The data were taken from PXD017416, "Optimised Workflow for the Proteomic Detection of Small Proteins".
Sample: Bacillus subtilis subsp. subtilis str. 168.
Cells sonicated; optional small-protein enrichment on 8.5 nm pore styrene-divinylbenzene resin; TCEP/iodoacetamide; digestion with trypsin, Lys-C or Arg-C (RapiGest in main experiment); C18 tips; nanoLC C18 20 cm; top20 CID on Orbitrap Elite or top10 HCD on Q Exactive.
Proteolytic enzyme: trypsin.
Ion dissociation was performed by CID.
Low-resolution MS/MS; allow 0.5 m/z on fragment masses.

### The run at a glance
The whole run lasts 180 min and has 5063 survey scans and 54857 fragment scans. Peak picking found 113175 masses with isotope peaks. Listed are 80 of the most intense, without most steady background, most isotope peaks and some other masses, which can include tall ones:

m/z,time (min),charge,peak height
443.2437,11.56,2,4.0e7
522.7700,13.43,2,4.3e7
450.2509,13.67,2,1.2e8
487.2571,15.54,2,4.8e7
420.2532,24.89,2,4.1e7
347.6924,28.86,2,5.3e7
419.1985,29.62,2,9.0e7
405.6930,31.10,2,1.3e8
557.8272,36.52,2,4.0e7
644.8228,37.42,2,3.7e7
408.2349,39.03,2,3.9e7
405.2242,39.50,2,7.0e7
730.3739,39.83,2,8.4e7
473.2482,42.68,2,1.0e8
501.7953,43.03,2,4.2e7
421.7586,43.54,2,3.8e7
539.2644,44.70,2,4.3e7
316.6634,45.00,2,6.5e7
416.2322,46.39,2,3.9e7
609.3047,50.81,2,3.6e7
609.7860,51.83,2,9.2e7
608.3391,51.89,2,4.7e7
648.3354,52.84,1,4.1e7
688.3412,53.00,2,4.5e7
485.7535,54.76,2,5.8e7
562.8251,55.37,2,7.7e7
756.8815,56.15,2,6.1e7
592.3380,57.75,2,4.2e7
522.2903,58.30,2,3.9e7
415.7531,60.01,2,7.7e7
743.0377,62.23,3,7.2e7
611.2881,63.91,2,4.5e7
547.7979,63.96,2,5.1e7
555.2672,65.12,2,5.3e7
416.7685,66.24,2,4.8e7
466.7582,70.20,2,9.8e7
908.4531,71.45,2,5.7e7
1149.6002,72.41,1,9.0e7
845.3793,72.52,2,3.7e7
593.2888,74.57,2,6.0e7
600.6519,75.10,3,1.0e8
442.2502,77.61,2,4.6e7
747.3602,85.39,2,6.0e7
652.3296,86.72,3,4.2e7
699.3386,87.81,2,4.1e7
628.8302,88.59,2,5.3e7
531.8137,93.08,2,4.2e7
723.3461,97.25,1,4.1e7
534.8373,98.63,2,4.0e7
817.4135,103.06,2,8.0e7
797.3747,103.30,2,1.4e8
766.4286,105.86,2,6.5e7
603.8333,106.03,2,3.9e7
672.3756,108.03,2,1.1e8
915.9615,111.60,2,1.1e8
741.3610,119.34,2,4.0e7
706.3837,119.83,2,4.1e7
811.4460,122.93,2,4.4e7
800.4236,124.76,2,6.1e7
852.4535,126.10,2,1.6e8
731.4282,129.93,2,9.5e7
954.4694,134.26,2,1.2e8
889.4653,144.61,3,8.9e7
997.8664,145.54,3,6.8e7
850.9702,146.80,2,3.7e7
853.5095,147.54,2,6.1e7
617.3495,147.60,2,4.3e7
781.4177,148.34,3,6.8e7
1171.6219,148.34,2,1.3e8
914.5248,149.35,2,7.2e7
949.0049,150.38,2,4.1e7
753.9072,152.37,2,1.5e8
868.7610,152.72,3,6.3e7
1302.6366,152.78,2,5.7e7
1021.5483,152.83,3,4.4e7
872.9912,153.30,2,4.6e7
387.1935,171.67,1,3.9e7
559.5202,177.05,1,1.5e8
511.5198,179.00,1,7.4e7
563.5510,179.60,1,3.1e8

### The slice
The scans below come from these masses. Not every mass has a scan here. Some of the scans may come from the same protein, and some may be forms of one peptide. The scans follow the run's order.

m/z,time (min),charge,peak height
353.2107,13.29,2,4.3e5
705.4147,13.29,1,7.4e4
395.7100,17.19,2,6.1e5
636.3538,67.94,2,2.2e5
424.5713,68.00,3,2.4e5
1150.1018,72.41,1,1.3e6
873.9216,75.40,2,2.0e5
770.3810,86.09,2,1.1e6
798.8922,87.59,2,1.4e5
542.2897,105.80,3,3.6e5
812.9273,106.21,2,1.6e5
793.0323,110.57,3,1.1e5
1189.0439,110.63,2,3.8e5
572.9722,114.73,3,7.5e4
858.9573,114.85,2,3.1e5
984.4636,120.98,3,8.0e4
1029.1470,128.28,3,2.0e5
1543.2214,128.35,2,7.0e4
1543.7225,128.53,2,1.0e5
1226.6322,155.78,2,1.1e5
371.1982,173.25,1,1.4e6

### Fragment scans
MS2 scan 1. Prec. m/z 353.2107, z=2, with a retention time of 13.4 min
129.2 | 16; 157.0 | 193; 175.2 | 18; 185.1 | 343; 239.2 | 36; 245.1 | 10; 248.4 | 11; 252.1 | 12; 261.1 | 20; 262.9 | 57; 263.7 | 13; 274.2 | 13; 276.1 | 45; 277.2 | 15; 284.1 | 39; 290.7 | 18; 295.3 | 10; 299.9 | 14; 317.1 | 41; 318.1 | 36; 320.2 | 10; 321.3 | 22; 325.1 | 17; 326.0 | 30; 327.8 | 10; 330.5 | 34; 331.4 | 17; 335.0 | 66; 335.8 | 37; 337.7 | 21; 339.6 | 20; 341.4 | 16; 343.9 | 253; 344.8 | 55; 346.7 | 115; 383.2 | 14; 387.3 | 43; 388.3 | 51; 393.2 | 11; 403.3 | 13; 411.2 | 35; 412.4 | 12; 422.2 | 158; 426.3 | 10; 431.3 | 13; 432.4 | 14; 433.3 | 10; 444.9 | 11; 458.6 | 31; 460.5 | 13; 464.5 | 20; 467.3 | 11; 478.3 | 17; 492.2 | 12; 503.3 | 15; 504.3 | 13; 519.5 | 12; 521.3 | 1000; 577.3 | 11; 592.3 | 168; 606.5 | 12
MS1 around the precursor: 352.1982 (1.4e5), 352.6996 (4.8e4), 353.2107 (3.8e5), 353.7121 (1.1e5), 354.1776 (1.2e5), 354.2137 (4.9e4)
Best candidate: LAVSSTK [99%]
Protein: 3-oxoacyl-[acyl-carrier-protein] synthase 2 (fabF, O34340)
Interpreted peaks:
422.2 → y4+
521.3 → y5+
592.3 → y6+
185.1 → b2+
284.1 → b3+
317.1 → y3-H2O+
157.0 → a2+
343.9 → parent-H2O++

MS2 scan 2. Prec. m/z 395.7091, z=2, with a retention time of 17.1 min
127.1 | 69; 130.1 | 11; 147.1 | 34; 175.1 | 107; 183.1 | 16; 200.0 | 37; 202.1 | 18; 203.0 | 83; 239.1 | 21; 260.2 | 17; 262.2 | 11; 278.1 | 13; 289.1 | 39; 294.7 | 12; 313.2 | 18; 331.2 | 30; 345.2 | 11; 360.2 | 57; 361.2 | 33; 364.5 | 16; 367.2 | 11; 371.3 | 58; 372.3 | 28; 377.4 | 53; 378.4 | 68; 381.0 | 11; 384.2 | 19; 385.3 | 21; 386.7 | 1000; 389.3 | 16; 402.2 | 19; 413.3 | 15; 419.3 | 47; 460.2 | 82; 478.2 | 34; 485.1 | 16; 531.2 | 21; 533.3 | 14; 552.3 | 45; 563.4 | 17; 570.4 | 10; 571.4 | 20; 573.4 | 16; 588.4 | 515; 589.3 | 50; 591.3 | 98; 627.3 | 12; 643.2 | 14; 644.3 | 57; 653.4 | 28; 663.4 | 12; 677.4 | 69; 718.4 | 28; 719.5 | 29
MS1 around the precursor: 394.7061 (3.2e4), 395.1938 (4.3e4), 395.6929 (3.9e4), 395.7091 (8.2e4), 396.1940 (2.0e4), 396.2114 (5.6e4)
Best candidate: AMQEAIK [55%]; else AMQAEIK [35%]
The order of two neighbouring residues is in doubt.
Protein: 3-oxoacyl-[acyl-carrier-protein] synthase 2 (fabF, O34340), if the peptide is right
Interpreted peaks under the best match:
147.1 → y1+
460.2 → y4+
588.4 → y5+
719.5 → y6+
360.2 → y6++
203.0 → b2+
531.2 → b5+
644.3 → b6+
571.4 → y5-NH3+
175.1 → a2+
386.7 → parent-H2O++
589.3 → y5+ 13C

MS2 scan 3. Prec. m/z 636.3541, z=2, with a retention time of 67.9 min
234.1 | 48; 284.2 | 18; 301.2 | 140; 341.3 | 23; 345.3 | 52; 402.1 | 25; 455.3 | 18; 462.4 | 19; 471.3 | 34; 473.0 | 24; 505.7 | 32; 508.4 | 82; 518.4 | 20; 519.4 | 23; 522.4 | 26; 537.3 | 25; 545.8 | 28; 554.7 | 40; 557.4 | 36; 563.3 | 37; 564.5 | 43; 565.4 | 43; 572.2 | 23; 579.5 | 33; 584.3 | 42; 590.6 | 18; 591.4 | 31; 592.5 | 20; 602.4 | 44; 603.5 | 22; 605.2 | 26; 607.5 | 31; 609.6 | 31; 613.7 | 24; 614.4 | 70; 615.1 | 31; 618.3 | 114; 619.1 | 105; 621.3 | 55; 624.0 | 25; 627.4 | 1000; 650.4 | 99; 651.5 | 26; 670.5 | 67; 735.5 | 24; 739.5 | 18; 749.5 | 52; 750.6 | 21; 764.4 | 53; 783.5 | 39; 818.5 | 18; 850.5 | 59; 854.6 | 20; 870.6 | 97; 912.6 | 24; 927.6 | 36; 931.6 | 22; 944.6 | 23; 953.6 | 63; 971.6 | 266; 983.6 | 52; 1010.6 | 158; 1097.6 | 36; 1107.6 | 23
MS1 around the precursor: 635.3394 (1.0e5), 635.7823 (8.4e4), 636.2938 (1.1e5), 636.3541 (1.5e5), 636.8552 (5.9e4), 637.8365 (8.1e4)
Best candidate: YHTSLPLDVVK [99%]
Protein: 5-amino-6-(5-phospho-D-ribitylamino)uracil phosphatase YitU (yitU, P70947)
Interpreted peaks:
345.3 → y3+
670.5 → y6+
783.5 → y7+
870.6 → y8+
971.6 → y9+
301.2 → b2+
402.1 → b3+
602.4 → b5+
927.6 → b8+
953.6 → y9-H2O+
471.3 → b4-H2O+
584.3 → b5-H2O+
1107.6 → b10-H2O+
1097.6 → a10+
627.4 → parent-H2O++
603.5 → b5+ 13C

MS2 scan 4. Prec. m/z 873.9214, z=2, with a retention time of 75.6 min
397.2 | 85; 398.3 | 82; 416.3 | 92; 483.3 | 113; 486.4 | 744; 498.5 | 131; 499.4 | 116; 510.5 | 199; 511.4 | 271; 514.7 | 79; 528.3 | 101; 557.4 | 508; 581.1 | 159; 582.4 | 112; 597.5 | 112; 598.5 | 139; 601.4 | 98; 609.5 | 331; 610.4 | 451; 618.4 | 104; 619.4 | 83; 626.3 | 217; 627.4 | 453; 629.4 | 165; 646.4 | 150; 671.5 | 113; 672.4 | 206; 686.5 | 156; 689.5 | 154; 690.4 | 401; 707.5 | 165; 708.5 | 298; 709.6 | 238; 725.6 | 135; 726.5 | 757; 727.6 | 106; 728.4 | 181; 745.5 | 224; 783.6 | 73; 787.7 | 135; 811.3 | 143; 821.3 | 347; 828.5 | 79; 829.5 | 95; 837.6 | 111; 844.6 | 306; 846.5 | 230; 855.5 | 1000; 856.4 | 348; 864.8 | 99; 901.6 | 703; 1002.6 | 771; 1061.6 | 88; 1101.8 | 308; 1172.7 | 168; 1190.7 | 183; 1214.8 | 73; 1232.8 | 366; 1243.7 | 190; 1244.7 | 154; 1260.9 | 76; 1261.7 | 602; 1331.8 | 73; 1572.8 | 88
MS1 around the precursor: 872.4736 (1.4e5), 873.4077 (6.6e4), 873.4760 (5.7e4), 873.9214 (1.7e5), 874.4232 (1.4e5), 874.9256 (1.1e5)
Best candidate: [+57.0215]-GDADVMVTGGTEAPLTR [30%]; else GDAD[+57.0215]VMVTGGTEAPLTR [15%]; else GD[+57.0215]ADVMVTGGTEAPLTR [15%]
The doubt is over which residue is modified.
Protein: 3-oxoacyl-[acyl-carrier-protein] synthase 2 (fabF, O34340), if the peptide is right
Interpreted peaks under the best match:
486.4 → y4+
557.4 → y5+
686.5 → y6+
787.7 → y7+
844.6 → y8+
901.6 → y9+
1002.6 → y10+
1101.8 → y11+
1232.8 → y12+
1331.8 → y13+
416.3 → b4+
646.4 → b6+
745.5 → b7+
846.5 → b8+
1061.6 → b11+
1190.7 → b12+
1261.7 → b13+
1572.8 → b16+
1214.8 → y12-H2O+
629.4 → b6-NH3+
828.5 → b8-H2O+
1243.7 → b13-H2O+
618.4 → a6+
1244.7 → b13-H2O+ 13C

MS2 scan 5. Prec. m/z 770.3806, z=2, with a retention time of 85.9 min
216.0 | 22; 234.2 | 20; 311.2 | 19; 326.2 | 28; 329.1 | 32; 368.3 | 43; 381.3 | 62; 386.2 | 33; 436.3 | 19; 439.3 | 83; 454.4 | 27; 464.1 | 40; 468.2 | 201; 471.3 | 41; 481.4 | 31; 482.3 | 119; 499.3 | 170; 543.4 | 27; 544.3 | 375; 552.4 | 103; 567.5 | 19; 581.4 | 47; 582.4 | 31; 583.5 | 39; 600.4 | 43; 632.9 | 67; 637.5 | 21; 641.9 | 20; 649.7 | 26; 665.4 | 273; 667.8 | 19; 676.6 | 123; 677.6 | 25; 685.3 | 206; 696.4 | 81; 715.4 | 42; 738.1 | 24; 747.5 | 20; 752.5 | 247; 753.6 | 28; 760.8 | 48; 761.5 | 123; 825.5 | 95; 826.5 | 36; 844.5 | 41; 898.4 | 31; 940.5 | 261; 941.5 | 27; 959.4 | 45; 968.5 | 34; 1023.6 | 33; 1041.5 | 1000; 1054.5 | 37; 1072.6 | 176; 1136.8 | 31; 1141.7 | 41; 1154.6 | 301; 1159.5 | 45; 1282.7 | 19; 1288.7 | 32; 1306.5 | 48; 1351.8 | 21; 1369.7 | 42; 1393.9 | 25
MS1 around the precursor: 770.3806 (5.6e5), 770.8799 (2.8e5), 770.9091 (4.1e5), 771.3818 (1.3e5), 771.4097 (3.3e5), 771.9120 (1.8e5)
Best candidate: GISQITDEDISFSK [99%]
Protein: Homoserine dehydrogenase (hom, P19582)
Interpreted peaks:
234.2 → y2+
381.3 → y3+
468.2 → y4+
581.4 → y5+
696.4 → y6+
825.5 → y7+
940.5 → y8+
1041.5 → y9+
1154.6 → y10+
1282.7 → y11+
641.9 → y11++
1369.7 → y12+
685.3 → y12++
386.2 → b4+
499.3 → b5+
600.4 → b6+
715.4 → b7+
844.5 → b8+
959.4 → b9+
1072.6 → b10+
1159.5 → b11+
1306.5 → b12+
1023.6 → y9-H2O+
1351.8 → y12-H2O+
676.6 → y12-H2O++
368.3 → b4-H2O+
481.4 → b5-H2O+
482.3 → b5-NH3+
583.5 → b6-NH3+
1054.5 → b10-H2O+
1141.7 → b11-H2O+
1288.7 → b12-H2O+
471.3 → a5+
761.5 → parent-H2O++

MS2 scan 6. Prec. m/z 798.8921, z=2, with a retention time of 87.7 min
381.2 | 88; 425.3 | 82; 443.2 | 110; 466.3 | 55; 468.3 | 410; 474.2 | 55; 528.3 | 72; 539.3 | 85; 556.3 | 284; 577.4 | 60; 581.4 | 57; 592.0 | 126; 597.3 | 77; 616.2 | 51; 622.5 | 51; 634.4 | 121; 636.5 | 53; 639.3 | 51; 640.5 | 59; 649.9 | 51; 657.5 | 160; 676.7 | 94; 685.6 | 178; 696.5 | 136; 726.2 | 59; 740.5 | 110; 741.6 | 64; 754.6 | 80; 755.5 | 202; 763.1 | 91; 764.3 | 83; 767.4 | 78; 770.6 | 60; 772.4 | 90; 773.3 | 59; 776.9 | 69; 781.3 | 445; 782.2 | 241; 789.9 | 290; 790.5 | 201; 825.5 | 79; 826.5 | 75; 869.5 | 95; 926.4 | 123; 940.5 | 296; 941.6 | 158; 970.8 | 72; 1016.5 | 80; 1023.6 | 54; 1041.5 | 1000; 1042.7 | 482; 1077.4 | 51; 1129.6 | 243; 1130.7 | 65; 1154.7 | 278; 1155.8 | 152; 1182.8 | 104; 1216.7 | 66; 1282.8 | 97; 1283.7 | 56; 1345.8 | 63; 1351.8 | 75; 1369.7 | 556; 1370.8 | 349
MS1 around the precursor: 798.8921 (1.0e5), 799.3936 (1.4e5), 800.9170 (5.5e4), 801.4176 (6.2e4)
Against scan 5, the neutral mass is about 57.02 Da heavier. Shared peaks include that scan's y6+, y7+, y8+, y9+, y10+, y11+, y12+ and y12++. Moved by the same mass: that scan's b4+ to 443.2, b5+ to 556.3, b6+ to 657.5, b7+ to 772.4, b9+ to 1016.5.
Best candidate: [+57.0215]-GISQITDEDISFSK [65%]
Protein: Homoserine dehydrogenase (hom, P19582), if the peptide is right
Interpreted peaks:
381.2 → y3+
468.3 → y4+
581.4 → y5+
696.5 → y6+
825.5 → y7+
940.5 → y8+
1041.5 → y9+
1154.7 → y10+
1282.8 → y11+
1369.7 → y12+
685.6 → y12++
443.2 → b4+
556.3 → b5+
657.5 → b6+
772.4 → b7+
1016.5 → b9+
1129.6 → b10+
1216.7 → b11+
1023.6 → y9-H2O+
1351.8 → y12-H2O+
425.3 → b4-H2O+
539.3 → b5-NH3+
639.3 → b6-H2O+
640.5 → b6-NH3+
754.6 → b7-H2O+
755.5 → b7-NH3+
1345.8 → b12-H2O+
789.9 → parent-H2O++
941.6 → y8+ 13C
1042.7 → y9+ 13C
1130.7 → b10+ 13C
1155.8 → y10+ 13C
1283.7 → y11+ 13C
1370.8 → y12+ 13C

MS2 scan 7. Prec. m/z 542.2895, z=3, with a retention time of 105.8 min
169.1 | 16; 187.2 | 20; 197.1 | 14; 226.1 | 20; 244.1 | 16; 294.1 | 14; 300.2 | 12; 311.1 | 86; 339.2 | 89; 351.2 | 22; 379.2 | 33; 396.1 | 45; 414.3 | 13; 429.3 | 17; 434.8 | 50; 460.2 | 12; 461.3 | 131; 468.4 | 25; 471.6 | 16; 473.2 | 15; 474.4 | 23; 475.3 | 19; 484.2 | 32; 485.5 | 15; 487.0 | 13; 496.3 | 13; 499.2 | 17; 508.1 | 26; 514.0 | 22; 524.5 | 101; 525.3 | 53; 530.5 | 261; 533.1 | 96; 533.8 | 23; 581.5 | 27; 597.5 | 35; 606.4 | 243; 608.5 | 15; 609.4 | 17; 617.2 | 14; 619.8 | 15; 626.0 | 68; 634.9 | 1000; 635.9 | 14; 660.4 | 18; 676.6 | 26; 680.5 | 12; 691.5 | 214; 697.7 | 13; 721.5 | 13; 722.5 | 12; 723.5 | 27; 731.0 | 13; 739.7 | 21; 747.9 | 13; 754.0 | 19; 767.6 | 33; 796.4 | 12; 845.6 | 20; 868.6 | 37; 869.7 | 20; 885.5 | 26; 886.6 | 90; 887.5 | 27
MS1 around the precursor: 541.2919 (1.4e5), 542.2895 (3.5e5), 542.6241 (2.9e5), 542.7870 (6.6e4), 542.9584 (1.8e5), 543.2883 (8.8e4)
Best candidate: ENLGEDVTSVLIHAK [99%]
Protein: 5-amino-6-(5-phospho-D-ribitylamino)uracil phosphatase YitU (yitU, P70947)
Interpreted peaks:
468.4 → y4+
581.5 → y5+
767.6 → y7+
868.6 → y8+
434.8 → y8++
484.2 → y9++
606.4 → y11++
634.9 → y12++
691.5 → y13++
461.3 → y13+++
379.2 → b7++
533.1 → y10-H2O++
597.5 → y11-H2O++
626.0 → y12-H2O++
226.1 → b2-H2O+
339.2 → b3-H2O+
514.0 → b10-H2O++
869.7 → y8+ 13C

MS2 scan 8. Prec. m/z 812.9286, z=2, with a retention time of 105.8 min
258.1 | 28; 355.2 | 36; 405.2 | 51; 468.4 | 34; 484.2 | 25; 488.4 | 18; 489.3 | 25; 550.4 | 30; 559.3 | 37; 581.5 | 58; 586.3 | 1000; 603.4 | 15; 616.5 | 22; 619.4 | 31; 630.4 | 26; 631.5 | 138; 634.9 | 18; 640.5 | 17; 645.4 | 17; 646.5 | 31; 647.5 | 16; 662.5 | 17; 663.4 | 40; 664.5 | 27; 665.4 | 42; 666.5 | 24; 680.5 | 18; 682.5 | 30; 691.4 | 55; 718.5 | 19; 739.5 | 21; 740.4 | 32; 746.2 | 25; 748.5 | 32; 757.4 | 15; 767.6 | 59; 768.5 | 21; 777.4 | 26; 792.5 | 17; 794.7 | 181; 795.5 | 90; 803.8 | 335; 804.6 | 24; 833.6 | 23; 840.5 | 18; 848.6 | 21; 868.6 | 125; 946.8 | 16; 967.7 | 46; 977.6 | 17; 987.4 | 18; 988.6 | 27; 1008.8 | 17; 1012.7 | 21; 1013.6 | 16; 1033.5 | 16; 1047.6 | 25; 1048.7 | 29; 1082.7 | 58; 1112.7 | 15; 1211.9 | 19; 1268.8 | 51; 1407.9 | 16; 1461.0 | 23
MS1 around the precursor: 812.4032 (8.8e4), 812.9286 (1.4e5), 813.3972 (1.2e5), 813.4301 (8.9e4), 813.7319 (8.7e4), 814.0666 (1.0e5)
The same neutral mass as scan 7, in a different charge state and at about the same time. Shared peaks include that scan's y4+, y5+, y7+, y8+ and y13++.
Best candidate: ENLGEDVTSVLIHAK [99%]
Protein: 5-amino-6-(5-phospho-D-ribitylamino)uracil phosphatase YitU (yitU, P70947)
Interpreted peaks:
355.2 → y3+
468.4 → y4+
581.5 → y5+
680.5 → y6+
767.6 → y7+
868.6 → y8+
967.7 → y9+
1082.7 → y10+
1268.8 → y12+
691.4 → y13++
748.5 → y14++
757.4 → b7+
662.5 → y6-H2O+
682.5 → y13-H2O++
739.5 → b7-H2O+
740.4 → b7-NH3+
840.5 → b8-H2O+
1461.0 → b14-H2O+
630.4 → a6+
803.8 → parent-H2O++
768.5 → y7+ 13C

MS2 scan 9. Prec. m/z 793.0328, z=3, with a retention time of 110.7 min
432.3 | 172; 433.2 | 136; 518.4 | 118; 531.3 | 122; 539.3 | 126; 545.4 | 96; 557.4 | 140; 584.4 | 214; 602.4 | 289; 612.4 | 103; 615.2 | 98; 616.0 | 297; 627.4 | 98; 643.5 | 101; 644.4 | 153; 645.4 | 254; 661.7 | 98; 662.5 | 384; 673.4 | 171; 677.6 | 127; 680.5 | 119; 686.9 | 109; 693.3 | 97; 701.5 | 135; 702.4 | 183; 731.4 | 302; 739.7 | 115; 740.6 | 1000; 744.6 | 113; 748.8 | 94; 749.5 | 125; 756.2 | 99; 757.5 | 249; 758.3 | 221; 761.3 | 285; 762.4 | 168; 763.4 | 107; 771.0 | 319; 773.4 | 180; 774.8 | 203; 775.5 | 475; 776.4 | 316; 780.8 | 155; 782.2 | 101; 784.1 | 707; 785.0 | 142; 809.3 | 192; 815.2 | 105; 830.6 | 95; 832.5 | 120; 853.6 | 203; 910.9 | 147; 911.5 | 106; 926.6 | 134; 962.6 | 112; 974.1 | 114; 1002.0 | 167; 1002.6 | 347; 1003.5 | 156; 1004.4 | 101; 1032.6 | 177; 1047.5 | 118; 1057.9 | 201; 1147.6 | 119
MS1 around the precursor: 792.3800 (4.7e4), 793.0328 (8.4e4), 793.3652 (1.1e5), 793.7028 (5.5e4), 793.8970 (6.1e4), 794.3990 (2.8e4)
Best candidate: EAQDLGFAEADPTSDVEGLDAAR [90%]
Protein: Homoserine dehydrogenase (hom, P19582)
Interpreted peaks:
432.3 → y4+
545.4 → y5+
602.4 → y6+
731.4 → y7+
830.6 → y8+
616.0 → y12++
773.4 → y15++
809.3 → y16++
557.4 → b5+
761.3 → b7+
832.5 → b8+
1147.6 → b11+
584.4 → y6-H2O+
539.3 → b5-H2O+
673.4 → y13++ or b13++
1032.6 → y10+ or b10+
762.4 → b7+ 13C

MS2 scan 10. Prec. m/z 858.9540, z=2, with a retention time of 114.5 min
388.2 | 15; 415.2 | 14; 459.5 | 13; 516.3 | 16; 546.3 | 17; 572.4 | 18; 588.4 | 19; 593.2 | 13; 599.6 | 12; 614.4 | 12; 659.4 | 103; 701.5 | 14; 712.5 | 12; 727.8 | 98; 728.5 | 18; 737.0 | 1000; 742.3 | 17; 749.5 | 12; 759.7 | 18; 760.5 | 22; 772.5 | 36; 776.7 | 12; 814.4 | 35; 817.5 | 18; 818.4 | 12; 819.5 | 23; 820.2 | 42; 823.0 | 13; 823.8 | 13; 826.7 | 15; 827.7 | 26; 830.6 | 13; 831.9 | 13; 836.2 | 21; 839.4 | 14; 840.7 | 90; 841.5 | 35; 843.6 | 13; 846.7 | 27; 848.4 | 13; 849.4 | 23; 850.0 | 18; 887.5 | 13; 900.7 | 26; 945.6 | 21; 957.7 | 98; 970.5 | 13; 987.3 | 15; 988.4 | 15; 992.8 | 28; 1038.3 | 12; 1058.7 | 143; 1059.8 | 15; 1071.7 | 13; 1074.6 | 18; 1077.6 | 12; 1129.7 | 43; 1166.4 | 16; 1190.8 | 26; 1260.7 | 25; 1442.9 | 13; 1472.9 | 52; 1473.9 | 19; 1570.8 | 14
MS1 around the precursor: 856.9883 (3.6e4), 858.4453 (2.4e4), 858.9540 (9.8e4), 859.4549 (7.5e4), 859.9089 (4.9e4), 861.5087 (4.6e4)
Best candidate: MIPDMATGQISIALGAK [99%]
Protein: 3-oxoacyl-[acyl-carrier-protein] synthase 2 (fabF, O34340)
Interpreted peaks:
772.5 → y8+
900.7 → y9+
957.7 → y10+
1058.7 → y11+
1129.7 → y12+
1260.7 → y13+
1472.9 → y15+
737.0 → y15++
760.5 → b7+
945.6 → b9+
727.8 → y15-H2O++
659.4 → b6+ or y7+
1059.8 → y11+ 13C
1473.9 → y15+ 13C

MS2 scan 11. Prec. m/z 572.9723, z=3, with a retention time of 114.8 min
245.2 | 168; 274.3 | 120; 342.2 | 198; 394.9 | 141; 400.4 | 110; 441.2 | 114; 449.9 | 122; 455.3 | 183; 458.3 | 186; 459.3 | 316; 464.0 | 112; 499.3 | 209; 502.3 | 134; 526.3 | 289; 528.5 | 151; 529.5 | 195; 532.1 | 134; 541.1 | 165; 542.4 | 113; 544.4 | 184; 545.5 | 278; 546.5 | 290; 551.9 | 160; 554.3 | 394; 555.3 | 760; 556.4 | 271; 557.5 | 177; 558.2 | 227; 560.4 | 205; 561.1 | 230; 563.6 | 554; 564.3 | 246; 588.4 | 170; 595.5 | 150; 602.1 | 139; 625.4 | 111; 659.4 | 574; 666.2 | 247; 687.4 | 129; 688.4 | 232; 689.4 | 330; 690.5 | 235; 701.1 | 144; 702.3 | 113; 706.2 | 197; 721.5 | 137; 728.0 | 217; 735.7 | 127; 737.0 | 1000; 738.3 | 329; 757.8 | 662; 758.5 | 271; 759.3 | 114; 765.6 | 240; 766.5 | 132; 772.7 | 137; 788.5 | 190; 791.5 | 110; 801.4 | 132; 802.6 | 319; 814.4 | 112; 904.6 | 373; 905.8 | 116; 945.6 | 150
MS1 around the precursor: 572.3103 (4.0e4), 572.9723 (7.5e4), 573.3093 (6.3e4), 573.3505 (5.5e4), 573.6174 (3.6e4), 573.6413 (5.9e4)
Best candidate: MIPDMATGQISIALGAK [30%]
Protein: 3-oxoacyl-[acyl-carrier-protein] synthase 2 (fabF, O34340), if the peptide is right
Interpreted peaks:
459.3 → y5+
659.4 → y7+
772.7 → y8+
688.4 → y14++
737.0 → y15++
245.2 → b2+
342.2 → b3+
588.4 → b5+
554.3 → y6-H2O+

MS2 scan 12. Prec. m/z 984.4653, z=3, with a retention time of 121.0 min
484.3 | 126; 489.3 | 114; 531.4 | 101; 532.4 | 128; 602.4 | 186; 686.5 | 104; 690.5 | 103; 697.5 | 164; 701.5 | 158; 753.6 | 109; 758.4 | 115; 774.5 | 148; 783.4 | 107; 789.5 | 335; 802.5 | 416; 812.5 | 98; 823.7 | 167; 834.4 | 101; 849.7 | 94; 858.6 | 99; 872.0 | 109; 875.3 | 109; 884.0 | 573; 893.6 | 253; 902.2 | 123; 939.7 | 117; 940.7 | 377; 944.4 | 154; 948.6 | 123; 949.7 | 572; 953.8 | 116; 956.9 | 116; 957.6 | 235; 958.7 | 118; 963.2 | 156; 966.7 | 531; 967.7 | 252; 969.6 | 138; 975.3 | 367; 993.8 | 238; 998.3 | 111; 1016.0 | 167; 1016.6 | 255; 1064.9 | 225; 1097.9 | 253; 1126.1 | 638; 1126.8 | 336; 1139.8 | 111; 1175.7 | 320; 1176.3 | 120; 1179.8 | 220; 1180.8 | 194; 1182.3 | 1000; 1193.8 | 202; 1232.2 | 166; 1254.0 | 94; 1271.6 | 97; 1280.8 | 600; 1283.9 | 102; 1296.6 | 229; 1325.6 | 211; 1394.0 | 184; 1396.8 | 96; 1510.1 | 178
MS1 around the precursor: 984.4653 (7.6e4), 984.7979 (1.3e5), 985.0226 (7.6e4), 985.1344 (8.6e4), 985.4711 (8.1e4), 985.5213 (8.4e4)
Best candidate: [+26.0157]-IYGEIVGYGSTGDAYHITAPAQDGEGGAR [35%]
Protein: 3-oxoacyl-[acyl-carrier-protein] synthase 2 (fabF, O34340), if the peptide is right
Interpreted peaks:
789.5 → y8+
957.6 → y10+
690.5 → y14++
944.4 → y19++
1016.0 → y21++
1097.9 → y22++
1126.1 → y23++
1175.7 → y24++
884.0 → y27+++
602.4 → b5+
701.5 → b6+
758.4 → b7+
998.3 → b19++
953.8 → b18-H2O++
489.3 → y5+ or b4+
893.6 → y18++ or a8+
1232.2 → y25++ or b24++
1296.6 → y26++ or b25++
1325.6 → y27++ or b26++
958.7 → y10+ 13C

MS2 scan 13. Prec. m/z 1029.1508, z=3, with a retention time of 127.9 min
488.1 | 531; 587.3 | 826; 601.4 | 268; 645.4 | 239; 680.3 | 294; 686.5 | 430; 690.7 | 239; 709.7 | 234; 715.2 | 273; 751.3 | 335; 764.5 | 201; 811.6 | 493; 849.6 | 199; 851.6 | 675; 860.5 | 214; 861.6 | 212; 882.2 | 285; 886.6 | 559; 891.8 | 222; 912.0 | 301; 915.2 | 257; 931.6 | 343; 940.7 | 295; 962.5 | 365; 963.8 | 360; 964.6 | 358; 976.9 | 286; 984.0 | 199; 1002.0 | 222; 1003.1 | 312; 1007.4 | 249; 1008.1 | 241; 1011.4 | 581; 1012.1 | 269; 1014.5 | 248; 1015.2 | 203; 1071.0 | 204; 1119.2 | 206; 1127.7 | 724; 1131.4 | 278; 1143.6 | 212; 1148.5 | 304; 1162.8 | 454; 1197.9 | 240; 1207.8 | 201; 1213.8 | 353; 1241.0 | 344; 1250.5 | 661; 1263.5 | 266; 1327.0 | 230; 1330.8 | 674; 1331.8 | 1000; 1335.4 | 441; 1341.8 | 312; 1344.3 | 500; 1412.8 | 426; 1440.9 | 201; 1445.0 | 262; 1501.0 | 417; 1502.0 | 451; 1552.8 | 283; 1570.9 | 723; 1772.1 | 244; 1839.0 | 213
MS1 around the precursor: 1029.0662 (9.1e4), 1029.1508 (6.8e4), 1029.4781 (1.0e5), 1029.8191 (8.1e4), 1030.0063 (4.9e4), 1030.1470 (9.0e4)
Best candidate: EGVIPPTINIQTPDEEC[+57.0215]DLDYVPDEAR [90%]
Protein: 3-oxoacyl-[acyl-carrier-protein] synthase 2 (fabF, O34340)
Interpreted peaks:
587.3 → y5+
686.5 → y6+
849.6 → y7+
964.6 → y8+
912.0 → y15++
962.5 → y16++
1344.3 → y23++
1162.8 → b11+
1119.2 → b20++
1250.5 → b22++

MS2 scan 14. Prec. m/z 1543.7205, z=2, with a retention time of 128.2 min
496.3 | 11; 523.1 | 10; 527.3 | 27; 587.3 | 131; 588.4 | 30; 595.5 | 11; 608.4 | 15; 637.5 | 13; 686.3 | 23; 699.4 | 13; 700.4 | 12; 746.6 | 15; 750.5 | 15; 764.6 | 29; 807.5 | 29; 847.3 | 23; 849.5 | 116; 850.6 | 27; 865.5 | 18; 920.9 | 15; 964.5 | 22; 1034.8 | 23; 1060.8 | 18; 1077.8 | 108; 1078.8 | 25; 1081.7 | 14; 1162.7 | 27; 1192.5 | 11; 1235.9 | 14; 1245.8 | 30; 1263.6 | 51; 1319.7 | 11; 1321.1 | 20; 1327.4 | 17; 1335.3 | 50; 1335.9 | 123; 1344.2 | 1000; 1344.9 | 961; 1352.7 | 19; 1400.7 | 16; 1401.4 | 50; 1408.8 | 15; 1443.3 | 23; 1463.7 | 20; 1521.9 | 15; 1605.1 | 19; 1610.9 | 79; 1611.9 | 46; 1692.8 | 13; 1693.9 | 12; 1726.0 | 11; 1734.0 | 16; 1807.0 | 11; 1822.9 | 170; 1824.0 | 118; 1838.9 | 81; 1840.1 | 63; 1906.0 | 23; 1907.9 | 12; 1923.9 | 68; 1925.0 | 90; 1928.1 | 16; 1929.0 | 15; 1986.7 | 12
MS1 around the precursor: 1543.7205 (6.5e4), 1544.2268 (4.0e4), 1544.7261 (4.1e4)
Best candidate: EGVIPPTINIQTPDEEC[+57.0215]DLDYVPDEAR with an M+1 precursor [99%]
Protein: 3-oxoacyl-[acyl-carrier-protein] synthase 2 (fabF, O34340)
Interpreted peaks:
587.3 → y5+
686.3 → y6+
849.5 → y7+
964.5 → y8+
1077.8 → y9+
1352.7 → y11+
1610.9 → y13+
1822.9 → y15+
1923.9 → y16+
1344.2 → y23++
807.5 → b8+
1034.8 → b10+
1162.7 → b11+
1263.6 → b12+
1463.7 → y12-H2O+
1906.0 → y16-H2O+
1335.3 → y23-H2O++
1245.8 → b12-H2O+
588.4 → y5+ 13C
850.6 → y7+ 13C
1078.8 → y9+ 13C
1611.9 → y13+ 13C
1824.0 → y15+ 13C
1925.0 → y16+ 13C

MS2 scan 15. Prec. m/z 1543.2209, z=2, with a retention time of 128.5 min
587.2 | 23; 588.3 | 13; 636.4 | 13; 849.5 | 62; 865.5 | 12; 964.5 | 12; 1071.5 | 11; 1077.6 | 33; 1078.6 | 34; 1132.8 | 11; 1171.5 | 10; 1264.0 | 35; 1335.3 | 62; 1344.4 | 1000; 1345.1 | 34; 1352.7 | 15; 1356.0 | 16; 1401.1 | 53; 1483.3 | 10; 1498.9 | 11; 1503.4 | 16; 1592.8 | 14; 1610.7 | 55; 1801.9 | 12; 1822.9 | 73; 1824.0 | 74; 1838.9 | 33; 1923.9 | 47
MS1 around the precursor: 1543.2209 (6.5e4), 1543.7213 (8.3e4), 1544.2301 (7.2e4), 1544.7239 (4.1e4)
Same neutral mass as scan 13, in a different charge state. Recurring here: scan 13's y5+, y7+, y8+ and y23++.
Best candidate: EGVIPPTINIQTPDEEC[+57.0215]DLDYVPDEAR [90%]
Protein: 3-oxoacyl-[acyl-carrier-protein] synthase 2 (fabF, O34340)
Interpreted peaks:
587.2 → y5+
849.5 → y7+
964.5 → y8+
1077.6 → y9+
1352.7 → y11+
1610.7 → y13+
1822.9 → y15+
1923.9 → y16+
1344.4 → y23++
1401.1 → y24++
1264.0 → b12+
1592.8 → y13-H2O+
1335.3 → y23-H2O++
1824.0 → y15+ 13C

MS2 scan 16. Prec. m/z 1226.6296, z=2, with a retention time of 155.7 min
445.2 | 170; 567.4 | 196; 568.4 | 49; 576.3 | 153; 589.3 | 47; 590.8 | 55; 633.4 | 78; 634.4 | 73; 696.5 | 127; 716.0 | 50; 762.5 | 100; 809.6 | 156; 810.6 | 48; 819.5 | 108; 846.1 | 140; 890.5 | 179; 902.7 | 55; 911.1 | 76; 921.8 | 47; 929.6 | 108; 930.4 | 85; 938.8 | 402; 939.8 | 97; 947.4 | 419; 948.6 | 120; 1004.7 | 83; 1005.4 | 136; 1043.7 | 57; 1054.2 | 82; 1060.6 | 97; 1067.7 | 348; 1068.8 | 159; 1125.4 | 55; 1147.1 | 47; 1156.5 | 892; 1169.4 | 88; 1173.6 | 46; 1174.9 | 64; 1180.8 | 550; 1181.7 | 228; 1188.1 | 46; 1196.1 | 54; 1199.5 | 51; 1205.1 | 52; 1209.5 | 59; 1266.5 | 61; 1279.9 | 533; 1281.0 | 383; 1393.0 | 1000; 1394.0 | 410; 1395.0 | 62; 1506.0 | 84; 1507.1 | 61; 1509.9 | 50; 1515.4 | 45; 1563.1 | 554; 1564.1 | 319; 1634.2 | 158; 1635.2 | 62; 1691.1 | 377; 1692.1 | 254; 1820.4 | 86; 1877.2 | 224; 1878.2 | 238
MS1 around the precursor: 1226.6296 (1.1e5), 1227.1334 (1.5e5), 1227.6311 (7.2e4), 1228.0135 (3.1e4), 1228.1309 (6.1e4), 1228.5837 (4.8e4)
Best candidate: [+26.0157]-DGFVMGEGAGIIVLEELEHALAR [75%]
Protein: 3-oxoacyl-[acyl-carrier-protein] synthase 2 (fabF, O34340), if the peptide is right
Interpreted peaks:
567.4 → y5+
696.5 → y6+
809.6 → y7+
938.8 → y8+
1067.7 → y9+
1180.8 → y10+
1279.9 → y11+
1393.0 → y12+
1506.0 → y13+
1563.1 → y14+
1634.2 → y15+
1691.1 → y16+
846.1 → y16++
1820.4 → y17+
1877.2 → y18+
1004.7 → y19++
1054.2 → y20++
1156.5 → y22++
445.2 → b4+
576.3 → b5+
633.4 → b6+
762.5 → b7+
819.5 → b8+
890.5 → b9+
947.4 → b10+
1060.6 → b11+
1173.6 → b12+
921.8 → y8-NH3+
929.6 → b10-H2O+
568.4 → y5+ 13C
810.6 → y7+ 13C
939.8 → y8+ 13C
948.6 → b10+ 13C
1068.8 → y9+ 13C
1181.7 → y10+ 13C
1281.0 → y11+ 13C
1394.0 → y12+ 13C
1507.1 → y13+ 13C
1564.1 → y14+ 13C
1635.2 → y15+ 13C
1692.1 → y16+ 13C
1878.2 → y18+ 13C

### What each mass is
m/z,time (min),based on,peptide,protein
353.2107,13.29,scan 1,LAVSSTK,fabF
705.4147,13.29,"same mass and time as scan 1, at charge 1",LAVSSTK,fabF
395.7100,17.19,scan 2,AMQEAIK (uncertain),"fabF, if the peptide is right"
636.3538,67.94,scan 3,YHTSLPLDVVK,yitU
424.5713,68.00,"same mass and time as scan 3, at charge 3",YHTSLPLDVVK,yitU
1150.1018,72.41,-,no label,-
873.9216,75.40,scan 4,[+57.0215]-GDADVMVTGGTEAPLTR (only a guess),"fabF, if the peptide is right"
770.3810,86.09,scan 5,GISQITDEDISFSK,hom
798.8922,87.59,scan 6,[+57.0215]-GISQITDEDISFSK (uncertain),"hom, if the peptide is right"
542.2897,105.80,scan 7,ENLGEDVTSVLIHAK,yitU
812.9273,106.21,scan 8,ENLGEDVTSVLIHAK,yitU
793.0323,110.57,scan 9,EAQDLGFAEADPTSDVEGLDAAR,hom
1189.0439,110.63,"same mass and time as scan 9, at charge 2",EAQDLGFAEADPTSDVEGLDAAR,hom
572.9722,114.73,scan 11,MIPDMATGQISIALGAK (only a guess),"fabF, if the peptide is right"
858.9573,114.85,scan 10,MIPDMATGQISIALGAK,fabF
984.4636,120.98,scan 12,[+26.0157]-IYGEIVGYGSTGDAYHITAPAQDGEGGAR (only a guess),"fabF, if the peptide is right"
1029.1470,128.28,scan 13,EGVIPPTINIQTPDEEC[+57.0215]DLDYVPDEAR,fabF
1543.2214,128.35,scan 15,EGVIPPTINIQTPDEEC[+57.0215]DLDYVPDEAR,fabF
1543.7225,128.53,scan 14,EGVIPPTINIQTPDEEC[+57.0215]DLDYVPDEAR with an M+1 precursor,fabF
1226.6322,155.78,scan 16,[+26.0157]-DGFVMGEGAGIIVLEELEHALAR (uncertain),"fabF, if the peptide is right"
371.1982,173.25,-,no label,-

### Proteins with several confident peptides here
- Scans 1, 10, 13, 14 and 15: 3 peptides of 3-oxoacyl-[acyl-carrier-protein] synthase 2 (fabF, O34340). These scans cover residues 138-154, 329-335 and 359-385 of its 413 residues. Scans 2, 4, 11, 12 and 16 may belong here too.
- Scans 3, 7 and 8: 2 peptides of 5-amino-6-(5-phospho-D-ribitylamino)uracil phosphatase YitU (yitU, P70947). These scans cover residues 84-94 and 143-157 of its 270 residues.
- Scans 5 and 9: 2 peptides of Homoserine dehydrogenase (hom, P19582). These scans cover residues 182-204 and 227-240 of its 433 residues. Scan 6 may belong here too.